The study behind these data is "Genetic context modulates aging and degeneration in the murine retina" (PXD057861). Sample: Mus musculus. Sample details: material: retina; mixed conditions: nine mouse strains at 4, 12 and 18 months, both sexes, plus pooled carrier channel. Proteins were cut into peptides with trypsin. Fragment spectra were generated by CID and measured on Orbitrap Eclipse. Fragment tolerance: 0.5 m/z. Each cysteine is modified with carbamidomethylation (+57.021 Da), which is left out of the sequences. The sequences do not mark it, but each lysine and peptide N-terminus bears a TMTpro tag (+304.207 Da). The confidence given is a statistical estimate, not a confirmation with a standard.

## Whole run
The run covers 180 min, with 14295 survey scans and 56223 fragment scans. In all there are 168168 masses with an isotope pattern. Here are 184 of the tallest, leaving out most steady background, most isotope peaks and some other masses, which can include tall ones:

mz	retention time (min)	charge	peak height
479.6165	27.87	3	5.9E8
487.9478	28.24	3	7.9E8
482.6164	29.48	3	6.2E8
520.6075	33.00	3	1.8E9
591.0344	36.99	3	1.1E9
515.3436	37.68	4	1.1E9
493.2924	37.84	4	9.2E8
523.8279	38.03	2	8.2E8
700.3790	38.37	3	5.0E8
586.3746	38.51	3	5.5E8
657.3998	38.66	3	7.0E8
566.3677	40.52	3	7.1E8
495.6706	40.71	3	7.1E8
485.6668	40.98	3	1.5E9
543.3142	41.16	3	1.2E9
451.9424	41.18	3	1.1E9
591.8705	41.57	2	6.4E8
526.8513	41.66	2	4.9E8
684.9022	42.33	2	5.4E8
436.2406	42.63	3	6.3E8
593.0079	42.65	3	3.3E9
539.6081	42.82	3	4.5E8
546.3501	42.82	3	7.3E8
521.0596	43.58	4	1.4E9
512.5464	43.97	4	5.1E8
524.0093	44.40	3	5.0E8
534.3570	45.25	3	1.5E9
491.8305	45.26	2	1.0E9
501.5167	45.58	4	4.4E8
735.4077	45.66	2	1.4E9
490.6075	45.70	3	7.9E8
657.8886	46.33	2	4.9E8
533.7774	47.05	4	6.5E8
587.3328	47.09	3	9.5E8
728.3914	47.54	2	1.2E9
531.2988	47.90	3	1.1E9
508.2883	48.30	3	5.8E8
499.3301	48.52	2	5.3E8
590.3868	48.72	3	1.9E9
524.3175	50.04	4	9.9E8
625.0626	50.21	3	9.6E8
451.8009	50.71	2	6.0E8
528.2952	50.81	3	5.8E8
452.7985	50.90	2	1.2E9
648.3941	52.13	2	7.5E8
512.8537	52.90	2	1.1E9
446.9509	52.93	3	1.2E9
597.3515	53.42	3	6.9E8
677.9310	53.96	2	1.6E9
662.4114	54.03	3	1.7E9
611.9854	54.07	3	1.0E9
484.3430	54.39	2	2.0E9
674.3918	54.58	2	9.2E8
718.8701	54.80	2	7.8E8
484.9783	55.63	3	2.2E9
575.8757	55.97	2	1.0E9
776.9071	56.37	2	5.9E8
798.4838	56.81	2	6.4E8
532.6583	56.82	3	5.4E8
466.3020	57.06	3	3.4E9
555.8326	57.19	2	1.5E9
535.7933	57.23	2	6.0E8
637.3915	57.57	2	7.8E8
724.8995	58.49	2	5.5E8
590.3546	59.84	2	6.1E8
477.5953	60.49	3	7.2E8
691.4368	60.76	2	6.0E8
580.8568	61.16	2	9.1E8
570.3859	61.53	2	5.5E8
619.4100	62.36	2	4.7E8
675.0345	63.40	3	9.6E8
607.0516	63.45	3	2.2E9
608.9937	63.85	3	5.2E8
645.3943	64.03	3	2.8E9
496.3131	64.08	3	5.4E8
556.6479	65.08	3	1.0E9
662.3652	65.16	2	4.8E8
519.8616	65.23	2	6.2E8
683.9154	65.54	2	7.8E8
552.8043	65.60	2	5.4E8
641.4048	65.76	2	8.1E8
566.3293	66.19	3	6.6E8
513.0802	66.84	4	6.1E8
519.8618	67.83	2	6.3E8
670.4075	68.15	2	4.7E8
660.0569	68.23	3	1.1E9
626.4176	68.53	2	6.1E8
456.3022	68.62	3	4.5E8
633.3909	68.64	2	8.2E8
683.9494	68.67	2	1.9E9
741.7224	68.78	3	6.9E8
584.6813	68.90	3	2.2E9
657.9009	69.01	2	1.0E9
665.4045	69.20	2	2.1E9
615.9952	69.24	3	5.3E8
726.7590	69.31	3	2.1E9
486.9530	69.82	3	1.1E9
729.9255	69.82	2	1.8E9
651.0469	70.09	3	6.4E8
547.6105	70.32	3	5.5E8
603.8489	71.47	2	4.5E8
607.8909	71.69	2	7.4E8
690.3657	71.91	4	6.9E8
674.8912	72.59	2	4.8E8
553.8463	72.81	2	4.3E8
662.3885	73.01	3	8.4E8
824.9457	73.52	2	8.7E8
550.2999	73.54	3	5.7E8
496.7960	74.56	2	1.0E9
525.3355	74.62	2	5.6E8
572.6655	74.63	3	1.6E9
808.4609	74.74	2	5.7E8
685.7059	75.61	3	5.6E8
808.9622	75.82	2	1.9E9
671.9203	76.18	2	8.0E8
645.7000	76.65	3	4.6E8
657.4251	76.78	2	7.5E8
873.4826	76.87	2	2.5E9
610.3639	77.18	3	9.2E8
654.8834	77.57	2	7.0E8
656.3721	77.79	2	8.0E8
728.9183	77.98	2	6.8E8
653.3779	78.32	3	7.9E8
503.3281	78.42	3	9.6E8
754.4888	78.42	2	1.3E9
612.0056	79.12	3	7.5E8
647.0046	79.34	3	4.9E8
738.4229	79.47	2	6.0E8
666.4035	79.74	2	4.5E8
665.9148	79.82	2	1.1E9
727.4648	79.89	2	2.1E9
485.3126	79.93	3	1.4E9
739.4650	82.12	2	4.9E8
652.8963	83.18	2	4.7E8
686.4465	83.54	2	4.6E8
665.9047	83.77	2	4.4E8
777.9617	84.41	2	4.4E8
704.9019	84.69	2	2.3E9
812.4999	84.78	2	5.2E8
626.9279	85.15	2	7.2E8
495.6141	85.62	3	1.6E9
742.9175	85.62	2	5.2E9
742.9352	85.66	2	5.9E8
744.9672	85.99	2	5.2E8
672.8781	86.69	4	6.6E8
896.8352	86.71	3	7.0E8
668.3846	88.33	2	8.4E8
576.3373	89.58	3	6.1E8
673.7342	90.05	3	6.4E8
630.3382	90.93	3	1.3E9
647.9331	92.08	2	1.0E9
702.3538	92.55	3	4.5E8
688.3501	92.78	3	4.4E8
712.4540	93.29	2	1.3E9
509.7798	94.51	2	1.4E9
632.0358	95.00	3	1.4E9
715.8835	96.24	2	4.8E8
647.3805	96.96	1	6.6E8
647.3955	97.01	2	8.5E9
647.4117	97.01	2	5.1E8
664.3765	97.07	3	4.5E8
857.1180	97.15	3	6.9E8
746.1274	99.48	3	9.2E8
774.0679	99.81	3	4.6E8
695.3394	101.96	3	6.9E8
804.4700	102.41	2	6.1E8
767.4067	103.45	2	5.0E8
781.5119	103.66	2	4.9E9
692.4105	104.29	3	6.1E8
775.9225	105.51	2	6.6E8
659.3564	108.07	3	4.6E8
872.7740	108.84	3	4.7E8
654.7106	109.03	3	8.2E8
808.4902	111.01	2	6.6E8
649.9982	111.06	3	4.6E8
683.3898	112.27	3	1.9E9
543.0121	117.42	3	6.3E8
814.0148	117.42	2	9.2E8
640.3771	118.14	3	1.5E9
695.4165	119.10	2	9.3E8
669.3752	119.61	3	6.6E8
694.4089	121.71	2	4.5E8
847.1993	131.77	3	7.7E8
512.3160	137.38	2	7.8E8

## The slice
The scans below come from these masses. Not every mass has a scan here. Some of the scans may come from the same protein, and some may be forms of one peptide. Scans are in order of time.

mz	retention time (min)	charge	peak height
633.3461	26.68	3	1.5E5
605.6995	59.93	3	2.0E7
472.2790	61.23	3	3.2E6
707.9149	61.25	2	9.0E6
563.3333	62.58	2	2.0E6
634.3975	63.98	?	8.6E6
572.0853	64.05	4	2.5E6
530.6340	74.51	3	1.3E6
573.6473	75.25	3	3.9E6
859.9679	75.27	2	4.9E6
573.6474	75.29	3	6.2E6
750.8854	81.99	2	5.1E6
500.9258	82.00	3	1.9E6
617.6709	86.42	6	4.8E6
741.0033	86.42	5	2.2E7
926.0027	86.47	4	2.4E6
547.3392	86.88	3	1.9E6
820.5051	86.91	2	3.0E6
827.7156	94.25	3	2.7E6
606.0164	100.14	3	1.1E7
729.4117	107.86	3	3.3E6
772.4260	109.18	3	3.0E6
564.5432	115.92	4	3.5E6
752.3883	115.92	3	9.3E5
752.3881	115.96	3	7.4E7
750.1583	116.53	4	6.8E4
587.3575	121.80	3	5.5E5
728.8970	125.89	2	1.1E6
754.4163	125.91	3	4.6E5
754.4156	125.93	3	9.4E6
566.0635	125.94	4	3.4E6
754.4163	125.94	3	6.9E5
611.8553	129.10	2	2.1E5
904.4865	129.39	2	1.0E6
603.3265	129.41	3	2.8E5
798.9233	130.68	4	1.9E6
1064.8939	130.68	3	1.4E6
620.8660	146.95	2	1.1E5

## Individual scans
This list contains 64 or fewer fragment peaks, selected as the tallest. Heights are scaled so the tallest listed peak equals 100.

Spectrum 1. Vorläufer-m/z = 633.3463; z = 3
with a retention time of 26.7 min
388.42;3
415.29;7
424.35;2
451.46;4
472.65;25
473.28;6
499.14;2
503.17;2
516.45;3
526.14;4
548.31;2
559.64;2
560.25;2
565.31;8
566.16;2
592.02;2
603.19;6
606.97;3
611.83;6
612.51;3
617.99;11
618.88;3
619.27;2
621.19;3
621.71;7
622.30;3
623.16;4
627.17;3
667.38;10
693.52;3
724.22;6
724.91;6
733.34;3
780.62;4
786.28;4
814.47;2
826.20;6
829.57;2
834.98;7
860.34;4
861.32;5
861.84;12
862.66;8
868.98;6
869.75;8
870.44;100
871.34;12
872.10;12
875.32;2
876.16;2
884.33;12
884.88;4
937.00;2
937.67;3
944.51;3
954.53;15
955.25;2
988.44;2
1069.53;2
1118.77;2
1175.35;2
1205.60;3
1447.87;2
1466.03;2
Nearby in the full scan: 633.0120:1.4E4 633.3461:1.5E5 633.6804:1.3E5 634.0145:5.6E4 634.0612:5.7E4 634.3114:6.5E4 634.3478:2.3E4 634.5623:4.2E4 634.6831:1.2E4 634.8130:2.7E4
Peak annotations: 451.46 = y1, 565.31 = y2, 693.52 = y3, 780.62 = y4, 954.53 = y6, 1069.53 = y7, 829.57 = b5, 415.29 = b5^2, 944.51 = b6, 472.65 = b6^2, 516.45 = b7^2, 1205.60 = b9, 667.38 = b10^2, 566.16 = y2 iso1
Best match: RPAAEDSSSQNK (almost certain, 99%)
From: Cyclin-dependent kinase inhibitor 1B (Cdkn1b, P46414)

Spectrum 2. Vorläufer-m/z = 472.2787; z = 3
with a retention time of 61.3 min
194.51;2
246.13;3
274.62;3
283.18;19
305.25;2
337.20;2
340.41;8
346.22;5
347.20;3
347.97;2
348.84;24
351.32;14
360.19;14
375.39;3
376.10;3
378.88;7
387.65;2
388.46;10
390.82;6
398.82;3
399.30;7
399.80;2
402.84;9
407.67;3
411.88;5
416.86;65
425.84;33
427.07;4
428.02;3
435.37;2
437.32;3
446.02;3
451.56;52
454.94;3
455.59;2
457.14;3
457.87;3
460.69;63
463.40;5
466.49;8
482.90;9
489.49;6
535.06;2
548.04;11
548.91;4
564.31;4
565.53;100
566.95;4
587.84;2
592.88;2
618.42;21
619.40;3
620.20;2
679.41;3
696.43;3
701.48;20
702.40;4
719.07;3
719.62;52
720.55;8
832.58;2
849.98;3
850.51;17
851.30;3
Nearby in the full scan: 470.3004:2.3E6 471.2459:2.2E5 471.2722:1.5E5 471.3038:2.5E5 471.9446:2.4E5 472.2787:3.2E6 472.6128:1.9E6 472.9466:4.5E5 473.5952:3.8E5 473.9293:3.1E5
Peak annotations: 451.56 = y1, 565.53 = y2, 283.18 = y2^2, 696.43 = y3, 348.84 = y3^2, 489.49 = b2, 618.42 = b3, 719.62 = b4, 360.19 = b4^2, 850.51 = b5, 425.84 = b5^2, 482.90 = b6^2, 701.48 = b4-H2O, 351.32 = b4-H2O^2, 416.86 = b5-H2O^2, 466.49 = precursor-H2O^3, 619.40 = b3 iso1, 702.40 = b4-H2O iso1, 720.55 = b4 iso1
Best match: ALETMNK (almost certain, 99%)
From: Myelin expression factor 2 (Myef2, Q8C854)

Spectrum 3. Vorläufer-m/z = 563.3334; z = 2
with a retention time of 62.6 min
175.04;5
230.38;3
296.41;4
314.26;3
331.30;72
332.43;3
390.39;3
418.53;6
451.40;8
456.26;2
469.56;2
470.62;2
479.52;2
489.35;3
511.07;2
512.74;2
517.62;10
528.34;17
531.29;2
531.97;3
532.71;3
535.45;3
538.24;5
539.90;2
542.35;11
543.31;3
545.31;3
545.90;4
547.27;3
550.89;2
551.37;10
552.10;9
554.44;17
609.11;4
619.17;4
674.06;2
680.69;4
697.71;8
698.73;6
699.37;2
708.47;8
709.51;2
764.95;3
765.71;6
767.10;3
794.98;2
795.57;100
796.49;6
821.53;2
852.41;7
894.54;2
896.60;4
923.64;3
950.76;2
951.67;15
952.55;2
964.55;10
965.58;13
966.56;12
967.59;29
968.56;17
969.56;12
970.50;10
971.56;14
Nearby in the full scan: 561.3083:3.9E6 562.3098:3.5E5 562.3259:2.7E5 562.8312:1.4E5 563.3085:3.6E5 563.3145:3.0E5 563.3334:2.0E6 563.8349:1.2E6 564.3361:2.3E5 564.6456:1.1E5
Peak annotations: 331.30 = y3, 708.47 = y6, 418.53 = b1, 517.62 = b2, 795.57 = b4, 951.67 = b6, 314.26 = y3-NH3, 390.39 = a1, 923.64 = a6, 554.44 = precursor-H2O^2, 709.51 = y6 iso1, 796.49 = b4 iso1, 952.55 = b6 iso1
Best match: LVYDGVR (almost certain, 98%)
From: Catenin alpha-2 (Ctnna2, Q61301)

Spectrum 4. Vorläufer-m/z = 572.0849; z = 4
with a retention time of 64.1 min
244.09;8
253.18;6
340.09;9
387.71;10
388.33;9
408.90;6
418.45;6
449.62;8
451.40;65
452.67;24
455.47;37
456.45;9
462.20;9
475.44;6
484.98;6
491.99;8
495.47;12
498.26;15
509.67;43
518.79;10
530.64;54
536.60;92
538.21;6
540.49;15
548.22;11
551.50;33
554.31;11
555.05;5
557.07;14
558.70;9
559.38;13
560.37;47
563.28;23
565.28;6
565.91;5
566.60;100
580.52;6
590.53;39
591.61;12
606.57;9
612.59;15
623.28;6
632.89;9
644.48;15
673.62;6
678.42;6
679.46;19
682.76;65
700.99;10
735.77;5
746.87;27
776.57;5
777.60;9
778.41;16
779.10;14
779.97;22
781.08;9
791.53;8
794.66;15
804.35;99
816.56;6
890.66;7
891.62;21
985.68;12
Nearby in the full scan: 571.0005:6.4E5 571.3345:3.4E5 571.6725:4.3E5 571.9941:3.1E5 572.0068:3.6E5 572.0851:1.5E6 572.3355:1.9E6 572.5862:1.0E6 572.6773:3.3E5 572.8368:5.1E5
Peak annotations: 451.40 = y1, 566.60 = y2, 679.46 = y3, 794.66 = y4, 452.67 = y6^3, 735.77 = y7^2, 418.45 = b1, 590.53 = b3, 816.56 = b5, 682.76 = b7^2, 746.87 = b8^2, 804.35 = b9^2, 776.57 = y4-H2O, 777.60 = y4-NH3, 673.62 = b7-H2O^2, 591.61 = b3 iso1
Best match: LATPEDKQDIDK (almost certain, 99%)
From: Septin-5 (Septin5, Q9Z2Q6)

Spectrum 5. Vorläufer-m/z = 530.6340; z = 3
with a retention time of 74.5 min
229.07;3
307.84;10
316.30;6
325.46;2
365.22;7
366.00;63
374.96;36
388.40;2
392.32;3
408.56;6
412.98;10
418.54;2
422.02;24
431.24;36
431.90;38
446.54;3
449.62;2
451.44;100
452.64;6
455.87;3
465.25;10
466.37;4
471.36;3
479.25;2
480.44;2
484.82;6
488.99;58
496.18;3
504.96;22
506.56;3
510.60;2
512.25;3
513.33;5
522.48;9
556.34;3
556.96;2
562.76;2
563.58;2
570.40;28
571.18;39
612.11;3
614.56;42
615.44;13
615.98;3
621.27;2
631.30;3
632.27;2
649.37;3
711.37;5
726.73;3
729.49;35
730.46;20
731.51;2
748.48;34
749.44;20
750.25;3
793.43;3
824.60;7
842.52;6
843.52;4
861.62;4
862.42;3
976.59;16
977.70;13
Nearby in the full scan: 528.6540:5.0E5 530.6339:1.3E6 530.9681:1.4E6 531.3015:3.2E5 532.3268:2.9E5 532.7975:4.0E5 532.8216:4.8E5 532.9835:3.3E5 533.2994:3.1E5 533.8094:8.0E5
Peak annotations: 451.44 = y1, 614.56 = y2, 307.84 = y2^2, 729.49 = y3, 842.52 = y4, 422.02 = y4^2, 471.36 = y5^2, 465.25 = b1, 649.37 = b3, 748.48 = b4, 374.96 = b4^2, 861.62 = b5, 431.24 = b5^2, 976.59 = b6, 488.99 = b6^2, 570.40 = b7^2, 824.60 = y4-H2O, 412.98 = y4-H2O^2, 366.00 = b4-H2O^2, 615.44 = y2 iso1, 749.44 = b4 iso1
Best match: CPSVLDYK (almost certain, 99%)
From: Phosphoserine aminotransferase (Psat1, Q99K85)

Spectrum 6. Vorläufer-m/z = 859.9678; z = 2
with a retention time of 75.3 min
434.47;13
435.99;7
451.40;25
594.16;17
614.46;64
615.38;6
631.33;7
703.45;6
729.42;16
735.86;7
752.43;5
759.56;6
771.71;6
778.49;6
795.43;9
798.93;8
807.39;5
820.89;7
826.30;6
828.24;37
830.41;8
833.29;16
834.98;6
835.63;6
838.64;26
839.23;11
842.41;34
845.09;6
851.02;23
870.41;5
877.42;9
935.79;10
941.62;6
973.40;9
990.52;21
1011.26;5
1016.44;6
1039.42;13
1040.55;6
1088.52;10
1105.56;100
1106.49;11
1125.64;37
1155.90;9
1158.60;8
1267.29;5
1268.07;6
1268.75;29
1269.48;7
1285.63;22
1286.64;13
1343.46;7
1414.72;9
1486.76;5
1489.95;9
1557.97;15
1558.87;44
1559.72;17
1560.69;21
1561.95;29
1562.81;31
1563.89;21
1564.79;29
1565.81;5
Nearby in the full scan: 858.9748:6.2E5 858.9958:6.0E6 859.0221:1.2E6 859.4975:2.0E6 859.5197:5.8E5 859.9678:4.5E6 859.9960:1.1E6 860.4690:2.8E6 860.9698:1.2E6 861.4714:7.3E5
Relative to scan 5, the neutral mass is about 129.04 Da heavier. The peaks in common include scan 5's y1, y2, y3 and y4. Moved by the same mass: that scan's b1 to 594.16 (b2 here), b3 to 778.49 (b4 here), b4 to 877.42 (b5 here), b5 to 990.52 (b6 here), b6 to 1105.56 (b7 here).
Peak annotations: 451.40 = y1, 614.46 = y2, 729.42 = y3, 842.41 = y4, 941.62 = y5, 1125.64 = y7, 1285.63 = y8, 594.16 = b2, 778.49 = b4, 877.42 = b5, 990.52 = b6, 1105.56 = b7, 434.47 = b1 or y1-NH3, 1268.75 = b8 or y8-NH3, 851.02 = precursor-H2O^2, 615.38 = y2 iso1, 1106.49 = b7 iso1, 1286.64 = y8 iso1
Best match: ECPSVLDYK (almost certain, 99%)
From: Phosphoserine aminotransferase (Psat1, Q99K85)

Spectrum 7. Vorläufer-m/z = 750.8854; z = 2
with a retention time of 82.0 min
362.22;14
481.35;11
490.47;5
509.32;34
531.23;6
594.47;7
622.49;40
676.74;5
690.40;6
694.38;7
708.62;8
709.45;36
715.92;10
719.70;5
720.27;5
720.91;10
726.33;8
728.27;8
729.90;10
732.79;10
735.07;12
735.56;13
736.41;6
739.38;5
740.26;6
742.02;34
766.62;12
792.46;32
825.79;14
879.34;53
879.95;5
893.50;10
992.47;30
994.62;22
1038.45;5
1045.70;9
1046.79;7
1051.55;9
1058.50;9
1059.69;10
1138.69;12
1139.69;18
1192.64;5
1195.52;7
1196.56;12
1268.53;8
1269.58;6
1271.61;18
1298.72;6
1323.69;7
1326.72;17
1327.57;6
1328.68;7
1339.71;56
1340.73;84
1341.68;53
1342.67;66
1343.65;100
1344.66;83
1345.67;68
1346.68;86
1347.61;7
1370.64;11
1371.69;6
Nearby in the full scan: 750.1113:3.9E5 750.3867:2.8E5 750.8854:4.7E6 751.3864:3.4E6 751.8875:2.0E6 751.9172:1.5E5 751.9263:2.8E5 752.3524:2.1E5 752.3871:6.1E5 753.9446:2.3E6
Peak annotations: 735.56 = y7, 792.46 = y8, 879.34 = y9, 992.47 = y10, 1139.69 = y11, 362.22 = b1, 509.32 = b2, 622.49 = b3, 709.45 = b4, 766.62 = b5, 994.62 = b7, 1051.55 = b8, 1138.69 = b9, 1195.52 = b10, 1326.72 = b11, 481.35 = a2, 594.47 = a3, 1298.72 = a11, 742.02 = precursor-H2O^2, 736.41 = y7 iso1, 1327.57 = b11 iso1
Best match: GFLSGPMGSGMR (almost certain, 99%)
From: Myelin expression factor 2 (Myef2, Q8C854)

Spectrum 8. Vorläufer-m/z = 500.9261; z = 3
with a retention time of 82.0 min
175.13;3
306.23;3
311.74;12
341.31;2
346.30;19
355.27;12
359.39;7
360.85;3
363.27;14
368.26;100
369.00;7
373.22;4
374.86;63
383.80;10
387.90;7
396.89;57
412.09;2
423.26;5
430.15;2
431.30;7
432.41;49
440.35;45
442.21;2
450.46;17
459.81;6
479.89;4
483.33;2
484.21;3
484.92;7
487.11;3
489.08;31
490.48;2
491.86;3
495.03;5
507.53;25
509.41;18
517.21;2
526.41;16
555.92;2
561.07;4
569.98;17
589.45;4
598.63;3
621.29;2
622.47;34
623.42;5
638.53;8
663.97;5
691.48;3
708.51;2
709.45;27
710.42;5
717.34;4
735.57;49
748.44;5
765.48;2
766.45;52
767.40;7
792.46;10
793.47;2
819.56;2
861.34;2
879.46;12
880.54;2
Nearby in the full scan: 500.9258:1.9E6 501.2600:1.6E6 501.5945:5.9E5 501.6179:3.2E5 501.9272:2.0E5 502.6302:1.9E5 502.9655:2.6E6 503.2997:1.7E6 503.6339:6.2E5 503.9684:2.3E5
Same neutral mass as scan 7, in a different charge state and at about the same time. Shared peaks include scan 7's b2, b3, b4, b5, y7, y8 and y9.
Peak annotations: 175.13 = y1, 306.23 = y2, 363.27 = y3, 450.46 = y4, 507.53 = y5, 638.53 = y6, 735.57 = y7, 368.26 = y7^2, 792.46 = y8, 396.89 = y8^2, 879.46 = y9, 440.35 = y9^2, 509.41 = b2, 622.47 = b3, 709.45 = b4, 355.27 = b4^2, 766.45 = b5, 383.80 = b5^2, 432.41 = b6^2, 526.41 = b8^2, 569.98 = b9^2, 598.63 = b10^2, 663.97 = b11^2, 346.30 = y3-NH3, 691.48 = b4-H2O, 748.44 = b5-H2O, 489.08 = b7-H2O^2, 623.42 = b3 iso1, 710.42 = b4 iso1, 767.40 = b5 iso1, 793.47 = y8 iso1, 880.54 = y9 iso1
Best match: GFLSGPMGSGMR (almost certain, 99%)
From: Myelin expression factor 2 (Myef2, Q8C854)

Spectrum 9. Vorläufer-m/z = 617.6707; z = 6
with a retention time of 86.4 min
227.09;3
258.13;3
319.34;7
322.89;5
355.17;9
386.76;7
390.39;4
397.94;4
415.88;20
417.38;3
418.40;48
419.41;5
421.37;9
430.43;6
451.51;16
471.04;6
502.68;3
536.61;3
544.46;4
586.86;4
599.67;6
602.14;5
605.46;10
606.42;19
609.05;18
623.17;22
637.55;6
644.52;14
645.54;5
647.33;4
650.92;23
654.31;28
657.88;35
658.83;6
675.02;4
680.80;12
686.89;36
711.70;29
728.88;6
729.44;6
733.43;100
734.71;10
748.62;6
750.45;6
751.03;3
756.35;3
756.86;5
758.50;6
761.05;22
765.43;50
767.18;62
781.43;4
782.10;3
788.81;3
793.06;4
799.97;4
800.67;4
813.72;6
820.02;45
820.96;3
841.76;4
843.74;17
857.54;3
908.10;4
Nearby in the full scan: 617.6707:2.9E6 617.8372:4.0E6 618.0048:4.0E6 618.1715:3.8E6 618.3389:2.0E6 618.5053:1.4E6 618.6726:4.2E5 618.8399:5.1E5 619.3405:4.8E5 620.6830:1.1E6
Peak annotations: 451.51 = y1, 637.55 = y2, 765.43 = y3, 623.17 = y7^2, 680.80 = y8^2, 418.40 = b1, 644.52 = b3, 820.02 = b20^3, 390.39 = a1, 419.41 = b1 iso1, 645.54 = b3 iso1
Best match: IPEQSVLLLHACAHNPTGVDPRPEQWK (highly likely, 90%)
From: Aspartate aminotransferase, mitochondrial (Got2, P05202)

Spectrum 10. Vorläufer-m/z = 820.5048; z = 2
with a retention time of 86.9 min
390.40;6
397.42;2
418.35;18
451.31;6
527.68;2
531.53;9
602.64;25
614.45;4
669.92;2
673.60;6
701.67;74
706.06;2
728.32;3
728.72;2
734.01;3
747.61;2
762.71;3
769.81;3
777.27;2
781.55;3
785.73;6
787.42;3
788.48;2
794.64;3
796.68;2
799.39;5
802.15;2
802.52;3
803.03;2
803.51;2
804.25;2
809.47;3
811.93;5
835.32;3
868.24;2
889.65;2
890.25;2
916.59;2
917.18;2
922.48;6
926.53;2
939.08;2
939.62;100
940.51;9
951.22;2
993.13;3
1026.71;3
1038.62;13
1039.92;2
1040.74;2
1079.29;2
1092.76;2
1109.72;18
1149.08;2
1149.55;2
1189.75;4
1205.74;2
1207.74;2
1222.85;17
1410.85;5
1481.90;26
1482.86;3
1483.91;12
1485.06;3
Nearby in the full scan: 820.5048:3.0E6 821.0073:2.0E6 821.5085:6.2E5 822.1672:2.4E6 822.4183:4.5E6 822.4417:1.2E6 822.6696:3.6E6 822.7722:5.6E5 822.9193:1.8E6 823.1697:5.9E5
Peak annotations: 451.31 = y1, 614.45 = y2, 728.32 = y3, 939.62 = y5, 1038.62 = y6, 1109.72 = y7, 1222.85 = y8, 418.35 = b1, 531.53 = b2, 602.64 = b3, 701.67 = b4, 1026.71 = b7, 1189.75 = b8, 922.48 = y5-NH3, 390.40 = a1, 673.60 = a4, 940.51 = y5 iso1
Best match: LLAVPNNYK (almost certain, 99%)
From: Phosphoserine aminotransferase (Psat1, Q99K85)

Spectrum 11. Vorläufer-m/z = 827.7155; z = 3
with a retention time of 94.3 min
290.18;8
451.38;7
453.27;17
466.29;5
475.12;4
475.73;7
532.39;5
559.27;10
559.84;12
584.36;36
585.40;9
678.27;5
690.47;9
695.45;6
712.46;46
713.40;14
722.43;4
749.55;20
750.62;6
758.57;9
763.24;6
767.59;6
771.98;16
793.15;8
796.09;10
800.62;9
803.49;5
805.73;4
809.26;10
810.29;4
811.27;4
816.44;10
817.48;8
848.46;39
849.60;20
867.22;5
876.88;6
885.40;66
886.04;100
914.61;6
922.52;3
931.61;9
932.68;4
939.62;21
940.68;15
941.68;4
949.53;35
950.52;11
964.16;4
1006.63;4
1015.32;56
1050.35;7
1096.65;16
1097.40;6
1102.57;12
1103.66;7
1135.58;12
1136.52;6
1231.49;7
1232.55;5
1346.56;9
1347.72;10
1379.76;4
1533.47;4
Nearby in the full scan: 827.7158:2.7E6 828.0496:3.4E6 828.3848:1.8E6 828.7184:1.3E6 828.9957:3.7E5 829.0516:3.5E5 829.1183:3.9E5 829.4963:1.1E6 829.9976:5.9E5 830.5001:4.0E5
Peak annotations: 290.18 = y2, 453.27 = y3, 584.36 = y4, 712.46 = y5, 939.62 = y7, 1102.57 = y8, 1231.49 = y9, 1346.56 = y10, 867.22 = y13^2, 678.27 = b4, 749.55 = b5, 848.46 = b6, 1135.58 = b8, 1379.76 = b10, 690.47 = b10^2, 771.98 = b11^2, 885.40 = b13^2, 1015.32 = b15^2, 1096.65 = b16^2, 695.45 = y5-NH3, 949.53 = b7 or b14^2, 585.40 = y4 iso1, 713.40 = y5 iso1, 750.62 = b5 iso1, 849.60 = b6 iso1, 940.68 = y7 iso1, 1103.66 = y8 iso1, 1136.52 = b8 iso1, 1232.55 = y9 iso1
Best match: NSDGAVTWDEYNIQMYDR (almost certain, 99%)
From: Reticulocalbin-2 (Rcn2, Q8BP92)

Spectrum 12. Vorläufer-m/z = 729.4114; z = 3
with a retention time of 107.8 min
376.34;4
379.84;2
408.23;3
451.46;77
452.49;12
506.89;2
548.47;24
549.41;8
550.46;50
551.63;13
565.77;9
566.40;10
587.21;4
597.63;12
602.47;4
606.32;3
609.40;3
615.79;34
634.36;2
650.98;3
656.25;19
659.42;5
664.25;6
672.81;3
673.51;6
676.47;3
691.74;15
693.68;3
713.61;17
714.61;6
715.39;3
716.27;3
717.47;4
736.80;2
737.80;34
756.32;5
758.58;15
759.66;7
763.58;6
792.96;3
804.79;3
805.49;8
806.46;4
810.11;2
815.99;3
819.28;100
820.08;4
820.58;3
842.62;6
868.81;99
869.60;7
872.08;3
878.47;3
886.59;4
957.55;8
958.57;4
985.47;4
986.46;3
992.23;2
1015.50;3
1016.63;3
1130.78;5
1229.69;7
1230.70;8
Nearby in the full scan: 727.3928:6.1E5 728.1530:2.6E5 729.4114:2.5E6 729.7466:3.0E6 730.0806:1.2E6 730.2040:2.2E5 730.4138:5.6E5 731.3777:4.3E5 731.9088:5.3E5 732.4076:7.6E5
Peak annotations: 451.46 = y1, 550.46 = y2, 713.61 = y3, 842.62 = y4, 957.55 = y5, 650.98 = y8^2, 792.96 = y11^2, 376.34 = b1, 602.47 = b3, 659.42 = b4, 758.58 = b5, 886.59 = b6, 1130.78 = b8, 565.77 = b8^2, 1229.69 = b9, 615.79 = b9^2, 737.80 = b11^2, 819.28 = b12^2, 868.81 = b13^2, 452.49 = y1 iso1, 551.63 = y2 iso1, 714.61 = y3 iso1, 759.66 = b5 iso1, 958.57 = y5 iso1
Best match: ALLGVQEDVDEYVK (almost certain, 99%)
From: Reticulocalbin-2 (Rcn2, Q8BP92)

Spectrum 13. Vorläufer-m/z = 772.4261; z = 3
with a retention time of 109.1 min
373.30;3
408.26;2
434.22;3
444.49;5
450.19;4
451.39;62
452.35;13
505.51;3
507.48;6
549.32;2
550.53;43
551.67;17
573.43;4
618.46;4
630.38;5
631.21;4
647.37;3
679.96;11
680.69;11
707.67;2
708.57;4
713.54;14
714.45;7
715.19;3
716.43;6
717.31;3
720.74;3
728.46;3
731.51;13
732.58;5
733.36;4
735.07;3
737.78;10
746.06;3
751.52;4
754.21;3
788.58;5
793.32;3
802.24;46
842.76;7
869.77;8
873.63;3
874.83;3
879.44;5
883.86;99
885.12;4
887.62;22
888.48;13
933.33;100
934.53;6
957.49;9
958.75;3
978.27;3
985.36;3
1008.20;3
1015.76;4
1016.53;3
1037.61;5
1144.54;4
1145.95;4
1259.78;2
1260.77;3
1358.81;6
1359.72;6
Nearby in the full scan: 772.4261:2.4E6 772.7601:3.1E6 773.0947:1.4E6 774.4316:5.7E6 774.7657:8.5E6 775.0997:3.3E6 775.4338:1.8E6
Relative to scan 12, this peptide measures about 129.04 Da heavier. Recurring here: scan 12's y1, y2, y3 and y5. Moved by the same mass: that scan's b1 to 505.51 (b2 here), b3 to 731.51 (b4 here), b4 to 788.58 (b5 here), b5 to 887.62 (b6 here), b6 to 1015.76 (b7 here).
Peak annotations: 451.39 = y1, 550.53 = y2, 713.54 = y3, 957.49 = y5, 434.22 = b1, 505.51 = b2, 618.46 = b3, 731.51 = b4, 788.58 = b5, 887.62 = b6, 1015.76 = b7, 1259.78 = b9, 630.38 = b9^2, 1358.81 = b10, 679.96 = b10^2, 737.78 = b11^2, 802.24 = b12^2, 883.86 = b13^2, 933.33 = b14^2, 728.46 = b11-H2O^2, 452.35 = y1 iso1, 551.67 = y2 iso1, 714.45 = y3 iso1, 732.58 = b4 iso1, 888.48 = b6 iso1, 1359.72 = b10 iso1
Best match: EALLGVQEDVDEYVK (almost certain, 99%)
From: Reticulocalbin-2 (Rcn2, Q8BP92)

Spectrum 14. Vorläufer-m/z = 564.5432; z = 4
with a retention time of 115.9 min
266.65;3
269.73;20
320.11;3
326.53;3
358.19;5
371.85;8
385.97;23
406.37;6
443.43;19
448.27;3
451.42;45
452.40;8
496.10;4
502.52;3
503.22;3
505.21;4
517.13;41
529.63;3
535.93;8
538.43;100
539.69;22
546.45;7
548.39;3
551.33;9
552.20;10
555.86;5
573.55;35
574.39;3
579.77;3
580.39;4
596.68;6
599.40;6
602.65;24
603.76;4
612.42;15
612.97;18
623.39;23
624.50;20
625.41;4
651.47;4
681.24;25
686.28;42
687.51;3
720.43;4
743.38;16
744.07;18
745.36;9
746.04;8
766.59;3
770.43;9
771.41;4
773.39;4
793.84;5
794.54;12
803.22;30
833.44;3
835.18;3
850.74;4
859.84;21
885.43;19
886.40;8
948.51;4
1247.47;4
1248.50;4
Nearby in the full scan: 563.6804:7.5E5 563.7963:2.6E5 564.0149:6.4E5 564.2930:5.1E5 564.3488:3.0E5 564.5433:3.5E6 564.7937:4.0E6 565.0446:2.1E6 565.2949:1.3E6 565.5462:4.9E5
Peak annotations: 451.42 = y1, 538.43 = y2, 269.73 = y2^2, 651.47 = y3, 766.59 = y4, 612.42 = y9^2, 686.28 = y10^2, 743.38 = y11^2, 406.37 = b1, 623.39 = b3, 770.43 = b4, 385.97 = b4^2, 885.43 = b5, 443.43 = b5^2, 517.13 = b6^2, 681.24 = b10^2, 745.36 = b11^2, 803.22 = b12^2, 859.84 = b13^2, 548.39 = b2-H2O, 551.33 = b7-H2O^2, 452.40 = y1 iso1, 771.41 = b4 iso1, 886.40 = b5 iso1
Best match: TCGFDFSGALEDISK (almost certain, 99%)
From: Aspartate aminotransferase, mitochondrial (Got2, P05202)

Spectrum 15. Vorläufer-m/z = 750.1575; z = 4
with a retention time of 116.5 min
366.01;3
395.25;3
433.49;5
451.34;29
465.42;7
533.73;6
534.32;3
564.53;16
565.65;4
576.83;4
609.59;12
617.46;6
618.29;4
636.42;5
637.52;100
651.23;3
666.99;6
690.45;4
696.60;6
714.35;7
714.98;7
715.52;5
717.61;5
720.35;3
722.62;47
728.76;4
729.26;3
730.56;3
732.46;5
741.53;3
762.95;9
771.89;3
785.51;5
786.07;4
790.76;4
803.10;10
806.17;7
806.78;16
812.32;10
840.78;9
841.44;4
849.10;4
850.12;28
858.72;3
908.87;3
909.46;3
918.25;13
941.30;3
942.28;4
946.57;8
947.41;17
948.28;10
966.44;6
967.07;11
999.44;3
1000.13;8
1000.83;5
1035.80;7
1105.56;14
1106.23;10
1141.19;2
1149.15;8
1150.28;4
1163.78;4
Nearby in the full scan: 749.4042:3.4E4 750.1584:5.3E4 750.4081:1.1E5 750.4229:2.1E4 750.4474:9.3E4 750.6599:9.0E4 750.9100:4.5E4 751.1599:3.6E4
Peak annotations: 451.34 = y1, 564.53 = y2, 785.51 = y10^2, 918.25 = y12^2, 617.46 = b3, 730.56 = b4, 858.72 = b5, 1163.78 = b8, 714.98 = b10^2, 1105.56 = b16^2, 1149.15 = b17^2, 812.32 = b18^3, 565.65 = y2 iso1
Best match: LAQLQAAYHQLFQDYDSHIK (almost certain, 99%)
From: NF-kappa-B essential modulator (Ikbkg, O88522)

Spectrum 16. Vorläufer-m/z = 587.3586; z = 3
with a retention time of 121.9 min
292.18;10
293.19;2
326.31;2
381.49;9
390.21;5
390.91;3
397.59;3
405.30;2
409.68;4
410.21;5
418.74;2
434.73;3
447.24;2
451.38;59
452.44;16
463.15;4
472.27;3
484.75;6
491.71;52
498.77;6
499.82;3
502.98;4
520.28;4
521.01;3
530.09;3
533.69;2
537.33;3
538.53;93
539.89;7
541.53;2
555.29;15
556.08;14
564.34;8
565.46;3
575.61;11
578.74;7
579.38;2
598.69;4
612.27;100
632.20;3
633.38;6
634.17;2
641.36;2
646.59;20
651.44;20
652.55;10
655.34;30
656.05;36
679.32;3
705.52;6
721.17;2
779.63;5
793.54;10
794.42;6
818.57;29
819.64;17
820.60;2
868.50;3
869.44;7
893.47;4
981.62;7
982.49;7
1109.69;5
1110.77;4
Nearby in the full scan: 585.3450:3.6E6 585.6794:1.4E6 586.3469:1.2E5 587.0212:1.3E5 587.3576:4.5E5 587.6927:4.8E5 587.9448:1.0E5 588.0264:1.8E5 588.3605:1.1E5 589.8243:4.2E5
Peak annotations: 451.38 = y1, 538.53 = y2, 651.44 = y3, 326.31 = y3^2, 779.63 = y4, 705.52 = b3, 818.57 = b4, 981.62 = b5, 491.71 = b5^2, 1109.69 = b6, 555.29 = b6^2, 612.27 = b7^2, 655.34 = b8^2, 381.49 = y4-H2O^2, 646.59 = b8-H2O^2, 452.44 = y1 iso1, 652.55 = y3 iso1, 819.64 = b4 iso1, 1110.77 = b6 iso1
Best match: LTWLYQLSK (almost certain, 99%)
From: Cullin-1 (Cul1, Q9WTX6)

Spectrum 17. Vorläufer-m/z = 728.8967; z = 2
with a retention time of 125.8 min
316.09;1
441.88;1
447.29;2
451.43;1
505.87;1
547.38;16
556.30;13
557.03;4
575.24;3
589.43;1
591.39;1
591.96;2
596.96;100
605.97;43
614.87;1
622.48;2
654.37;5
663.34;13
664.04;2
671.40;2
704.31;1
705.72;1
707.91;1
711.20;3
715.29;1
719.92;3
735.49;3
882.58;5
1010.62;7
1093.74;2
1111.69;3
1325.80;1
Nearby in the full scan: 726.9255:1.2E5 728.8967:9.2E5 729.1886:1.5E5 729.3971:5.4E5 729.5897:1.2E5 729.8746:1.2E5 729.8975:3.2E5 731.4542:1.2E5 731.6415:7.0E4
Peak annotations: 447.29 = y4, 575.24 = y5, 622.48 = b3, 735.49 = b4, 882.58 = b5, 1010.62 = b6, 1111.69 = b7, 1325.80 = b9, 719.92 = precursor-H2O^2
Best match: TTDIFQTVDL (highly likely, 90%)
From: Transgelin-3 (Tagln3, Q9R1Q8) (or a close relative)

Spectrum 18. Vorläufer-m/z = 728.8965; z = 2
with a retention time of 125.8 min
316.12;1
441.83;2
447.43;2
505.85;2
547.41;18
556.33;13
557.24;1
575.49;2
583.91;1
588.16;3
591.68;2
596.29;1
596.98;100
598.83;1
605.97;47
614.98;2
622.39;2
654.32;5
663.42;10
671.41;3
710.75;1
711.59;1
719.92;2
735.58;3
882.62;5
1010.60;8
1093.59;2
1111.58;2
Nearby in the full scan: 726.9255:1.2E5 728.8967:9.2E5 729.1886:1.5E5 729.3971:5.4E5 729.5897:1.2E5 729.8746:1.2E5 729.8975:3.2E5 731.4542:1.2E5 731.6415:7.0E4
The same precursor as scan 17 and at about the same time. The peaks in common include that scan's b4, b5, b6 and b7.
Peak annotations: 735.58 = b4, 882.62 = b5, 1010.60 = b6, 1111.58 = b7
Best match: TTDIFQTVDL (highly likely, 90%)
From: Transgelin-3 (Tagln3, Q9R1Q8) (or a close relative)

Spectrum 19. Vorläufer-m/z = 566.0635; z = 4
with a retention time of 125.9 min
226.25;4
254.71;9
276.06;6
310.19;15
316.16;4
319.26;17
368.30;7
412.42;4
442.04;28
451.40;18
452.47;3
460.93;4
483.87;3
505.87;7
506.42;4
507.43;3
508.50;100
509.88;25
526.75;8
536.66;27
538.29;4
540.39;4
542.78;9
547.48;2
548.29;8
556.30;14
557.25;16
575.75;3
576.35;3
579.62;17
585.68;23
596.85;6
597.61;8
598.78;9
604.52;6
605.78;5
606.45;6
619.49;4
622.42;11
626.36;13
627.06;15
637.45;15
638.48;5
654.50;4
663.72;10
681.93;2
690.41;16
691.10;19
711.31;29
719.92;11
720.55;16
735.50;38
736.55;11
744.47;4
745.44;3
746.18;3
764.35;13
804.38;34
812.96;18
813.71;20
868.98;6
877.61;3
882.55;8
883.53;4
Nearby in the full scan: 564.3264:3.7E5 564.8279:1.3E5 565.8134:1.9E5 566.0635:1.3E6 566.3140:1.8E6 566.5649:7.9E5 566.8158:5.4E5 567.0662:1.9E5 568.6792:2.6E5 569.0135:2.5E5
Against scan 17, this peptide measures about 804.45 Da heavier. Recurring here: scan 17's b3, b4 and b5.
Peak annotations: 451.40 = y1, 226.25 = y1^2, 508.50 = y2, 637.45 = y3, 319.26 = y3^2, 626.36 = y8^2, 690.41 = y9^2, 764.35 = y10^2, 622.42 = b3, 735.50 = b4, 882.55 = b5, 556.30 = b7^2, 663.72 = b9^2, 719.92 = b10^2, 812.96 = b11^2, 877.61 = b12^2, 619.49 = y3-H2O, 804.38 = b11-H2O^2, 452.47 = y1 iso1, 638.48 = y3 iso1, 736.55 = b4 iso1, 883.53 = b5 iso1
Best match: TTDIFQTVDLWEGK (almost certain, 99%)
From: Transgelin-3 (Tagln3, Q9R1Q8) (or a close relative)

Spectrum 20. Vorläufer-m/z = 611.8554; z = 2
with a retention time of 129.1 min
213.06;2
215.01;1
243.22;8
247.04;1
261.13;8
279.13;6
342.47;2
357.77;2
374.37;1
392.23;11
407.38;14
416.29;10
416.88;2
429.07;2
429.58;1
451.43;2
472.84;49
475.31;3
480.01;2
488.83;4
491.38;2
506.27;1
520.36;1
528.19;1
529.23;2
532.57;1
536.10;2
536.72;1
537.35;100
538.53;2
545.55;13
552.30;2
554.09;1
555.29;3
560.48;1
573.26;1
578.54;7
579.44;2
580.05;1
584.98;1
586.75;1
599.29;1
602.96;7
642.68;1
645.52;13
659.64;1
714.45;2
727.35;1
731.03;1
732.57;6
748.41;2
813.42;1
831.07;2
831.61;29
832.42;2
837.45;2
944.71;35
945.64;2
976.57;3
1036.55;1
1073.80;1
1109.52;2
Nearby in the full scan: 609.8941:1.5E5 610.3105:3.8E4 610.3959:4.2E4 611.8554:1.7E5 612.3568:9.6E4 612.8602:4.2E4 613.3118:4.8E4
Peak annotations: 279.13 = y2, 392.23 = y3, 491.38 = y4, 578.54 = y5, 748.41 = y7, 475.31 = b2, 645.52 = b4, 732.57 = b5, 831.61 = b6, 944.71 = b7, 261.13 = y2-H2O, 714.45 = b5-H2O, 602.96 = precursor-H2O^2, 579.44 = y5 iso1, 832.42 = b6 iso1, 945.64 = b7 iso1
Best match: GLGISVLEM (almost certain, 99%)
From: Phosphoserine aminotransferase (Psat1, Q99K85)

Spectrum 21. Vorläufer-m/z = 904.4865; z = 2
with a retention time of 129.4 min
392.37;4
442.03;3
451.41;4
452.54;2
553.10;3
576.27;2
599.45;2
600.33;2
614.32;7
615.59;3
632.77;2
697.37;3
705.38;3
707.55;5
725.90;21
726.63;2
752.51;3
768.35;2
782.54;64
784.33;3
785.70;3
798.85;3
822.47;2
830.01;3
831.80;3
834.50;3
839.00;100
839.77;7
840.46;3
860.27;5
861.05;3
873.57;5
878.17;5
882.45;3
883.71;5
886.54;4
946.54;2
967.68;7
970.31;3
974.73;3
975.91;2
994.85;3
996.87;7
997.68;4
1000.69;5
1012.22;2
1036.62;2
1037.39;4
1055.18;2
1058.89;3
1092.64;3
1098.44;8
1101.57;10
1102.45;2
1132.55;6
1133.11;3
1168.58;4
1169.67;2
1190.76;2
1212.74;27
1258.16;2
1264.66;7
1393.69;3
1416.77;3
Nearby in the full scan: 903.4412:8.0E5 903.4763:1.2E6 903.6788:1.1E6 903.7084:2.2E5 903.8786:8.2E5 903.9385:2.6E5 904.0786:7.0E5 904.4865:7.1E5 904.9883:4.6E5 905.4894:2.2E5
Peak annotations: 707.55 = y6, 1416.77 = y13, 392.37 = b1, 705.38 = b4, 834.50 = b5, 1101.57 = b8, 1264.66 = b9, 1393.69 = b10, 873.57 = b6-H2O, 1102.45 = b8 iso1
Best match: SPESEGPIYEGLIL (highly likely, 90%)
From: Vacuolar protein sorting-associated protein 35 (Vps35, Q9EQH3)

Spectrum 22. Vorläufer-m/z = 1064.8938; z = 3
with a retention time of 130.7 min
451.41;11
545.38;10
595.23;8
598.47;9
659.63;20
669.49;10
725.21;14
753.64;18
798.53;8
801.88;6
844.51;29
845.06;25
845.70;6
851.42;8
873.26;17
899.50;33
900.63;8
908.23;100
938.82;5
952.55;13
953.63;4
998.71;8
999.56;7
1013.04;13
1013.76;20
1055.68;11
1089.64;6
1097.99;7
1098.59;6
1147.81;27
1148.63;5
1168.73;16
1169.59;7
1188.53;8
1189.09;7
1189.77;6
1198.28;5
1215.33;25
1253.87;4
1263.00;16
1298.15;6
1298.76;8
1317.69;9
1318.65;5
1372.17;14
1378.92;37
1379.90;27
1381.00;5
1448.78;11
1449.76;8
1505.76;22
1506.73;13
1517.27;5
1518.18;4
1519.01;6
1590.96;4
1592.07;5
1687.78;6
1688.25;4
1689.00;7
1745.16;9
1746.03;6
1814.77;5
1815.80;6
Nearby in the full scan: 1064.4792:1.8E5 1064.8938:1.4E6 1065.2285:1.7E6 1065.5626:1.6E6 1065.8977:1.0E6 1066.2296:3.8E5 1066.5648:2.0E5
Peak annotations: 451.41 = y1, 598.47 = y2, 669.49 = y3, 798.53 = y4, 899.50 = y5, 998.71 = y6, 1055.68 = y7, 1168.73 = y8, 1378.92 = y10, 1590.96 = y12, 844.51 = y13^2, 1745.16 = y14, 873.26 = y14^2, 938.82 = y15^2, 851.42 = b4, 952.55 = b5, 1089.64 = b6, 545.38 = b6^2, 1188.53 = b7, 1317.69 = b8, 659.63 = b8^2, 1448.78 = b9, 725.21 = b9^2, 1505.76 = b10, 753.64 = b10^2, 801.88 = b11^2, 1814.77 = b13, 908.23 = b13^2, 1013.04 = b15^2, 1097.99 = b17^2, 1147.81 = b18^2, 1198.28 = b19^2, 1263.00 = b20^2, 1298.15 = b21^2, 1372.17 = b22^2, 1253.87 = b20-H2O^2, 900.63 = y5 iso1, 953.63 = b5 iso1, 1169.59 = y8 iso1, 1318.65 = b8 iso1, 1379.90 = y10 iso1, 1449.76 = b9 iso1, 1506.73 = b10 iso1, 1592.07 = y12 iso1, 1746.03 = y14 iso1, 1815.80 = b13 iso1
Best match: SSWWTHVEMGPPDPILGVTEAFK (almost certain, 99%)
From: Aspartate aminotransferase, mitochondrial (Got2, P05202)

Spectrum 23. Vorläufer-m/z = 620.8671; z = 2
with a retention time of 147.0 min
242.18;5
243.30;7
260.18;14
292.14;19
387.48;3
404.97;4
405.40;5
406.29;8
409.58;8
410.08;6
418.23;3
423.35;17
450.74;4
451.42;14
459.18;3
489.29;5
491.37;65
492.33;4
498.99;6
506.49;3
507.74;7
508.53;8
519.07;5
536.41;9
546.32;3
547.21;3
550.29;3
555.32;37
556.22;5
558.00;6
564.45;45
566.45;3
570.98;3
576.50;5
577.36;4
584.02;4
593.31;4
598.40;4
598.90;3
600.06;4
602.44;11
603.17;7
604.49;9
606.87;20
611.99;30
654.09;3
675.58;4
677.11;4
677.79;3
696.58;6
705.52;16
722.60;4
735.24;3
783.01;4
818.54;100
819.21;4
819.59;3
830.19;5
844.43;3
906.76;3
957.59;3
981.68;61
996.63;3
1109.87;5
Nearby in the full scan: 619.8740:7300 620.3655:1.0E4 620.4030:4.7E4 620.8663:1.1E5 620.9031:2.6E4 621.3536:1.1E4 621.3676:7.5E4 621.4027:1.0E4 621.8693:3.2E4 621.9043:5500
Relative to scan 16, this peptide measures about 519.33 Da lighter. The peaks in common include that scan's b3, b4 and b5. Shifted by that mass: that scan's y4 to 260.18 (y2 here).
Peak annotations: 260.18 = y2, 423.35 = y3, 536.41 = y4, 722.60 = y5, 705.52 = b3, 818.54 = b4, 981.68 = b5, 243.30 = y2-NH3, 406.29 = y3-NH3, 491.37 = a2, 611.99 = precursor-H2O^2
Best match: LTWLYQL (almost certain, 99%)
From: Cullin-1 (Cul1, Q9WTX6)

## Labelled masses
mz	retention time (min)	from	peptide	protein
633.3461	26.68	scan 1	RPAAEDSSSQNK	Cdkn1b
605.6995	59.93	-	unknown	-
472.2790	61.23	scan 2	ALETMNK	Myef2
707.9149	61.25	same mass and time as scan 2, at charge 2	ALETMNK	Myef2
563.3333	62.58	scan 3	LVYDGVR	Ctnna2
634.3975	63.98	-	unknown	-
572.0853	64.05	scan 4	LATPEDKQDIDK	Septin5
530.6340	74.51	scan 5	CPSVLDYK	Psat1
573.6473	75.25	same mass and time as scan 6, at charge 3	ECPSVLDYK	Psat1
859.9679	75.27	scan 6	ECPSVLDYK	Psat1
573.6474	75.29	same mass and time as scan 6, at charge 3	ECPSVLDYK	Psat1
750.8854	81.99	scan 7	GFLSGPMGSGMR	Myef2
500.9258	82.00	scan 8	GFLSGPMGSGMR	Myef2
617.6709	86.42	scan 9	IPEQSVLLLHACAHNPTGVDPRPEQWK	Got2
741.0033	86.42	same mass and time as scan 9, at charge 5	IPEQSVLLLHACAHNPTGVDPRPEQWK	Got2
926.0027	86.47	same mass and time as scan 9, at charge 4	IPEQSVLLLHACAHNPTGVDPRPEQWK	Got2
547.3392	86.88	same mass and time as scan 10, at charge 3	LLAVPNNYK	Psat1
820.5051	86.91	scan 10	LLAVPNNYK	Psat1
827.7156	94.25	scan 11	NSDGAVTWDEYNIQMYDR	Rcn2
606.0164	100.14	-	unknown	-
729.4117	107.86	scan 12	ALLGVQEDVDEYVK	Rcn2
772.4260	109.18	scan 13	EALLGVQEDVDEYVK	Rcn2
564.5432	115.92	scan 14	TCGFDFSGALEDISK	Got2
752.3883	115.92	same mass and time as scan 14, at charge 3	TCGFDFSGALEDISK	Got2
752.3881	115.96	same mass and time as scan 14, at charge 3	TCGFDFSGALEDISK	Got2
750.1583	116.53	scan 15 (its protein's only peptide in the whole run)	LAQLQAAYHQLFQDYDSHIK	Ikbkg (rests on one peptide)
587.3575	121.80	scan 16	LTWLYQLSK	Cul1
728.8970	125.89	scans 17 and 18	TTDIFQTVDL	Tagln3 (or a close relative)
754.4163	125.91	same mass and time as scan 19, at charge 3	TTDIFQTVDLWEGK	Tagln3 (or a close relative)
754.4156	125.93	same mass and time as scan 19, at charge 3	TTDIFQTVDLWEGK	Tagln3 (or a close relative)
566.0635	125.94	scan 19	TTDIFQTVDLWEGK	Tagln3 (or a close relative)
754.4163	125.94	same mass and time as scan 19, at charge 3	TTDIFQTVDLWEGK	Tagln3 (or a close relative)
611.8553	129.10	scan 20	GLGISVLEM	Psat1
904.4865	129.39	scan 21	SPESEGPIYEGLIL	Vps35
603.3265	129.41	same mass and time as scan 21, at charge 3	SPESEGPIYEGLIL	Vps35
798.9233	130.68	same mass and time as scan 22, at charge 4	SSWWTHVEMGPPDPILGVTEAFK	Got2
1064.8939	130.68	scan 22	SSWWTHVEMGPPDPILGVTEAFK	Got2
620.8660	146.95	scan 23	LTWLYQL	Cul1

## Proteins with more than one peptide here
- Scans 2, 7 and 8: 2 peptides of Myelin expression factor 2 (Myef2, Q8C854). These scans cover residues 148-154 and 495-506 of its 591 residues.
- Scans 5, 6, 10 and 20: 4 peptides of Phosphoserine aminotransferase (Psat1, Q99K85). These scans cover residues 34-42, 63-71 and 223-231 of its 370 residues.
- Scans 9, 14 and 22: 3 peptides of Aspartate aminotransferase, mitochondrial (Got2, P05202). These scans cover residues 30-52 and 186-227 of its 430 residues.
- Scans 11, 12 and 13: 3 peptides of Reticulocalbin-2 (Rcn2, Q8BP92). These scans cover residues 45-59 and 115-132 of its 320 residues.
- Scans 16 and 23: 2 peptides of Cullin-1 (Cul1, Q9WTX6). These scans cover residues 579-587 of its 776 residues.
- Scans 17, 18 and 19: 2 peptides of Transgelin-3 (Tagln3, Q9R1Q8). These scans cover residues 107-120 of its 199 residues. Each could also come from a close relative.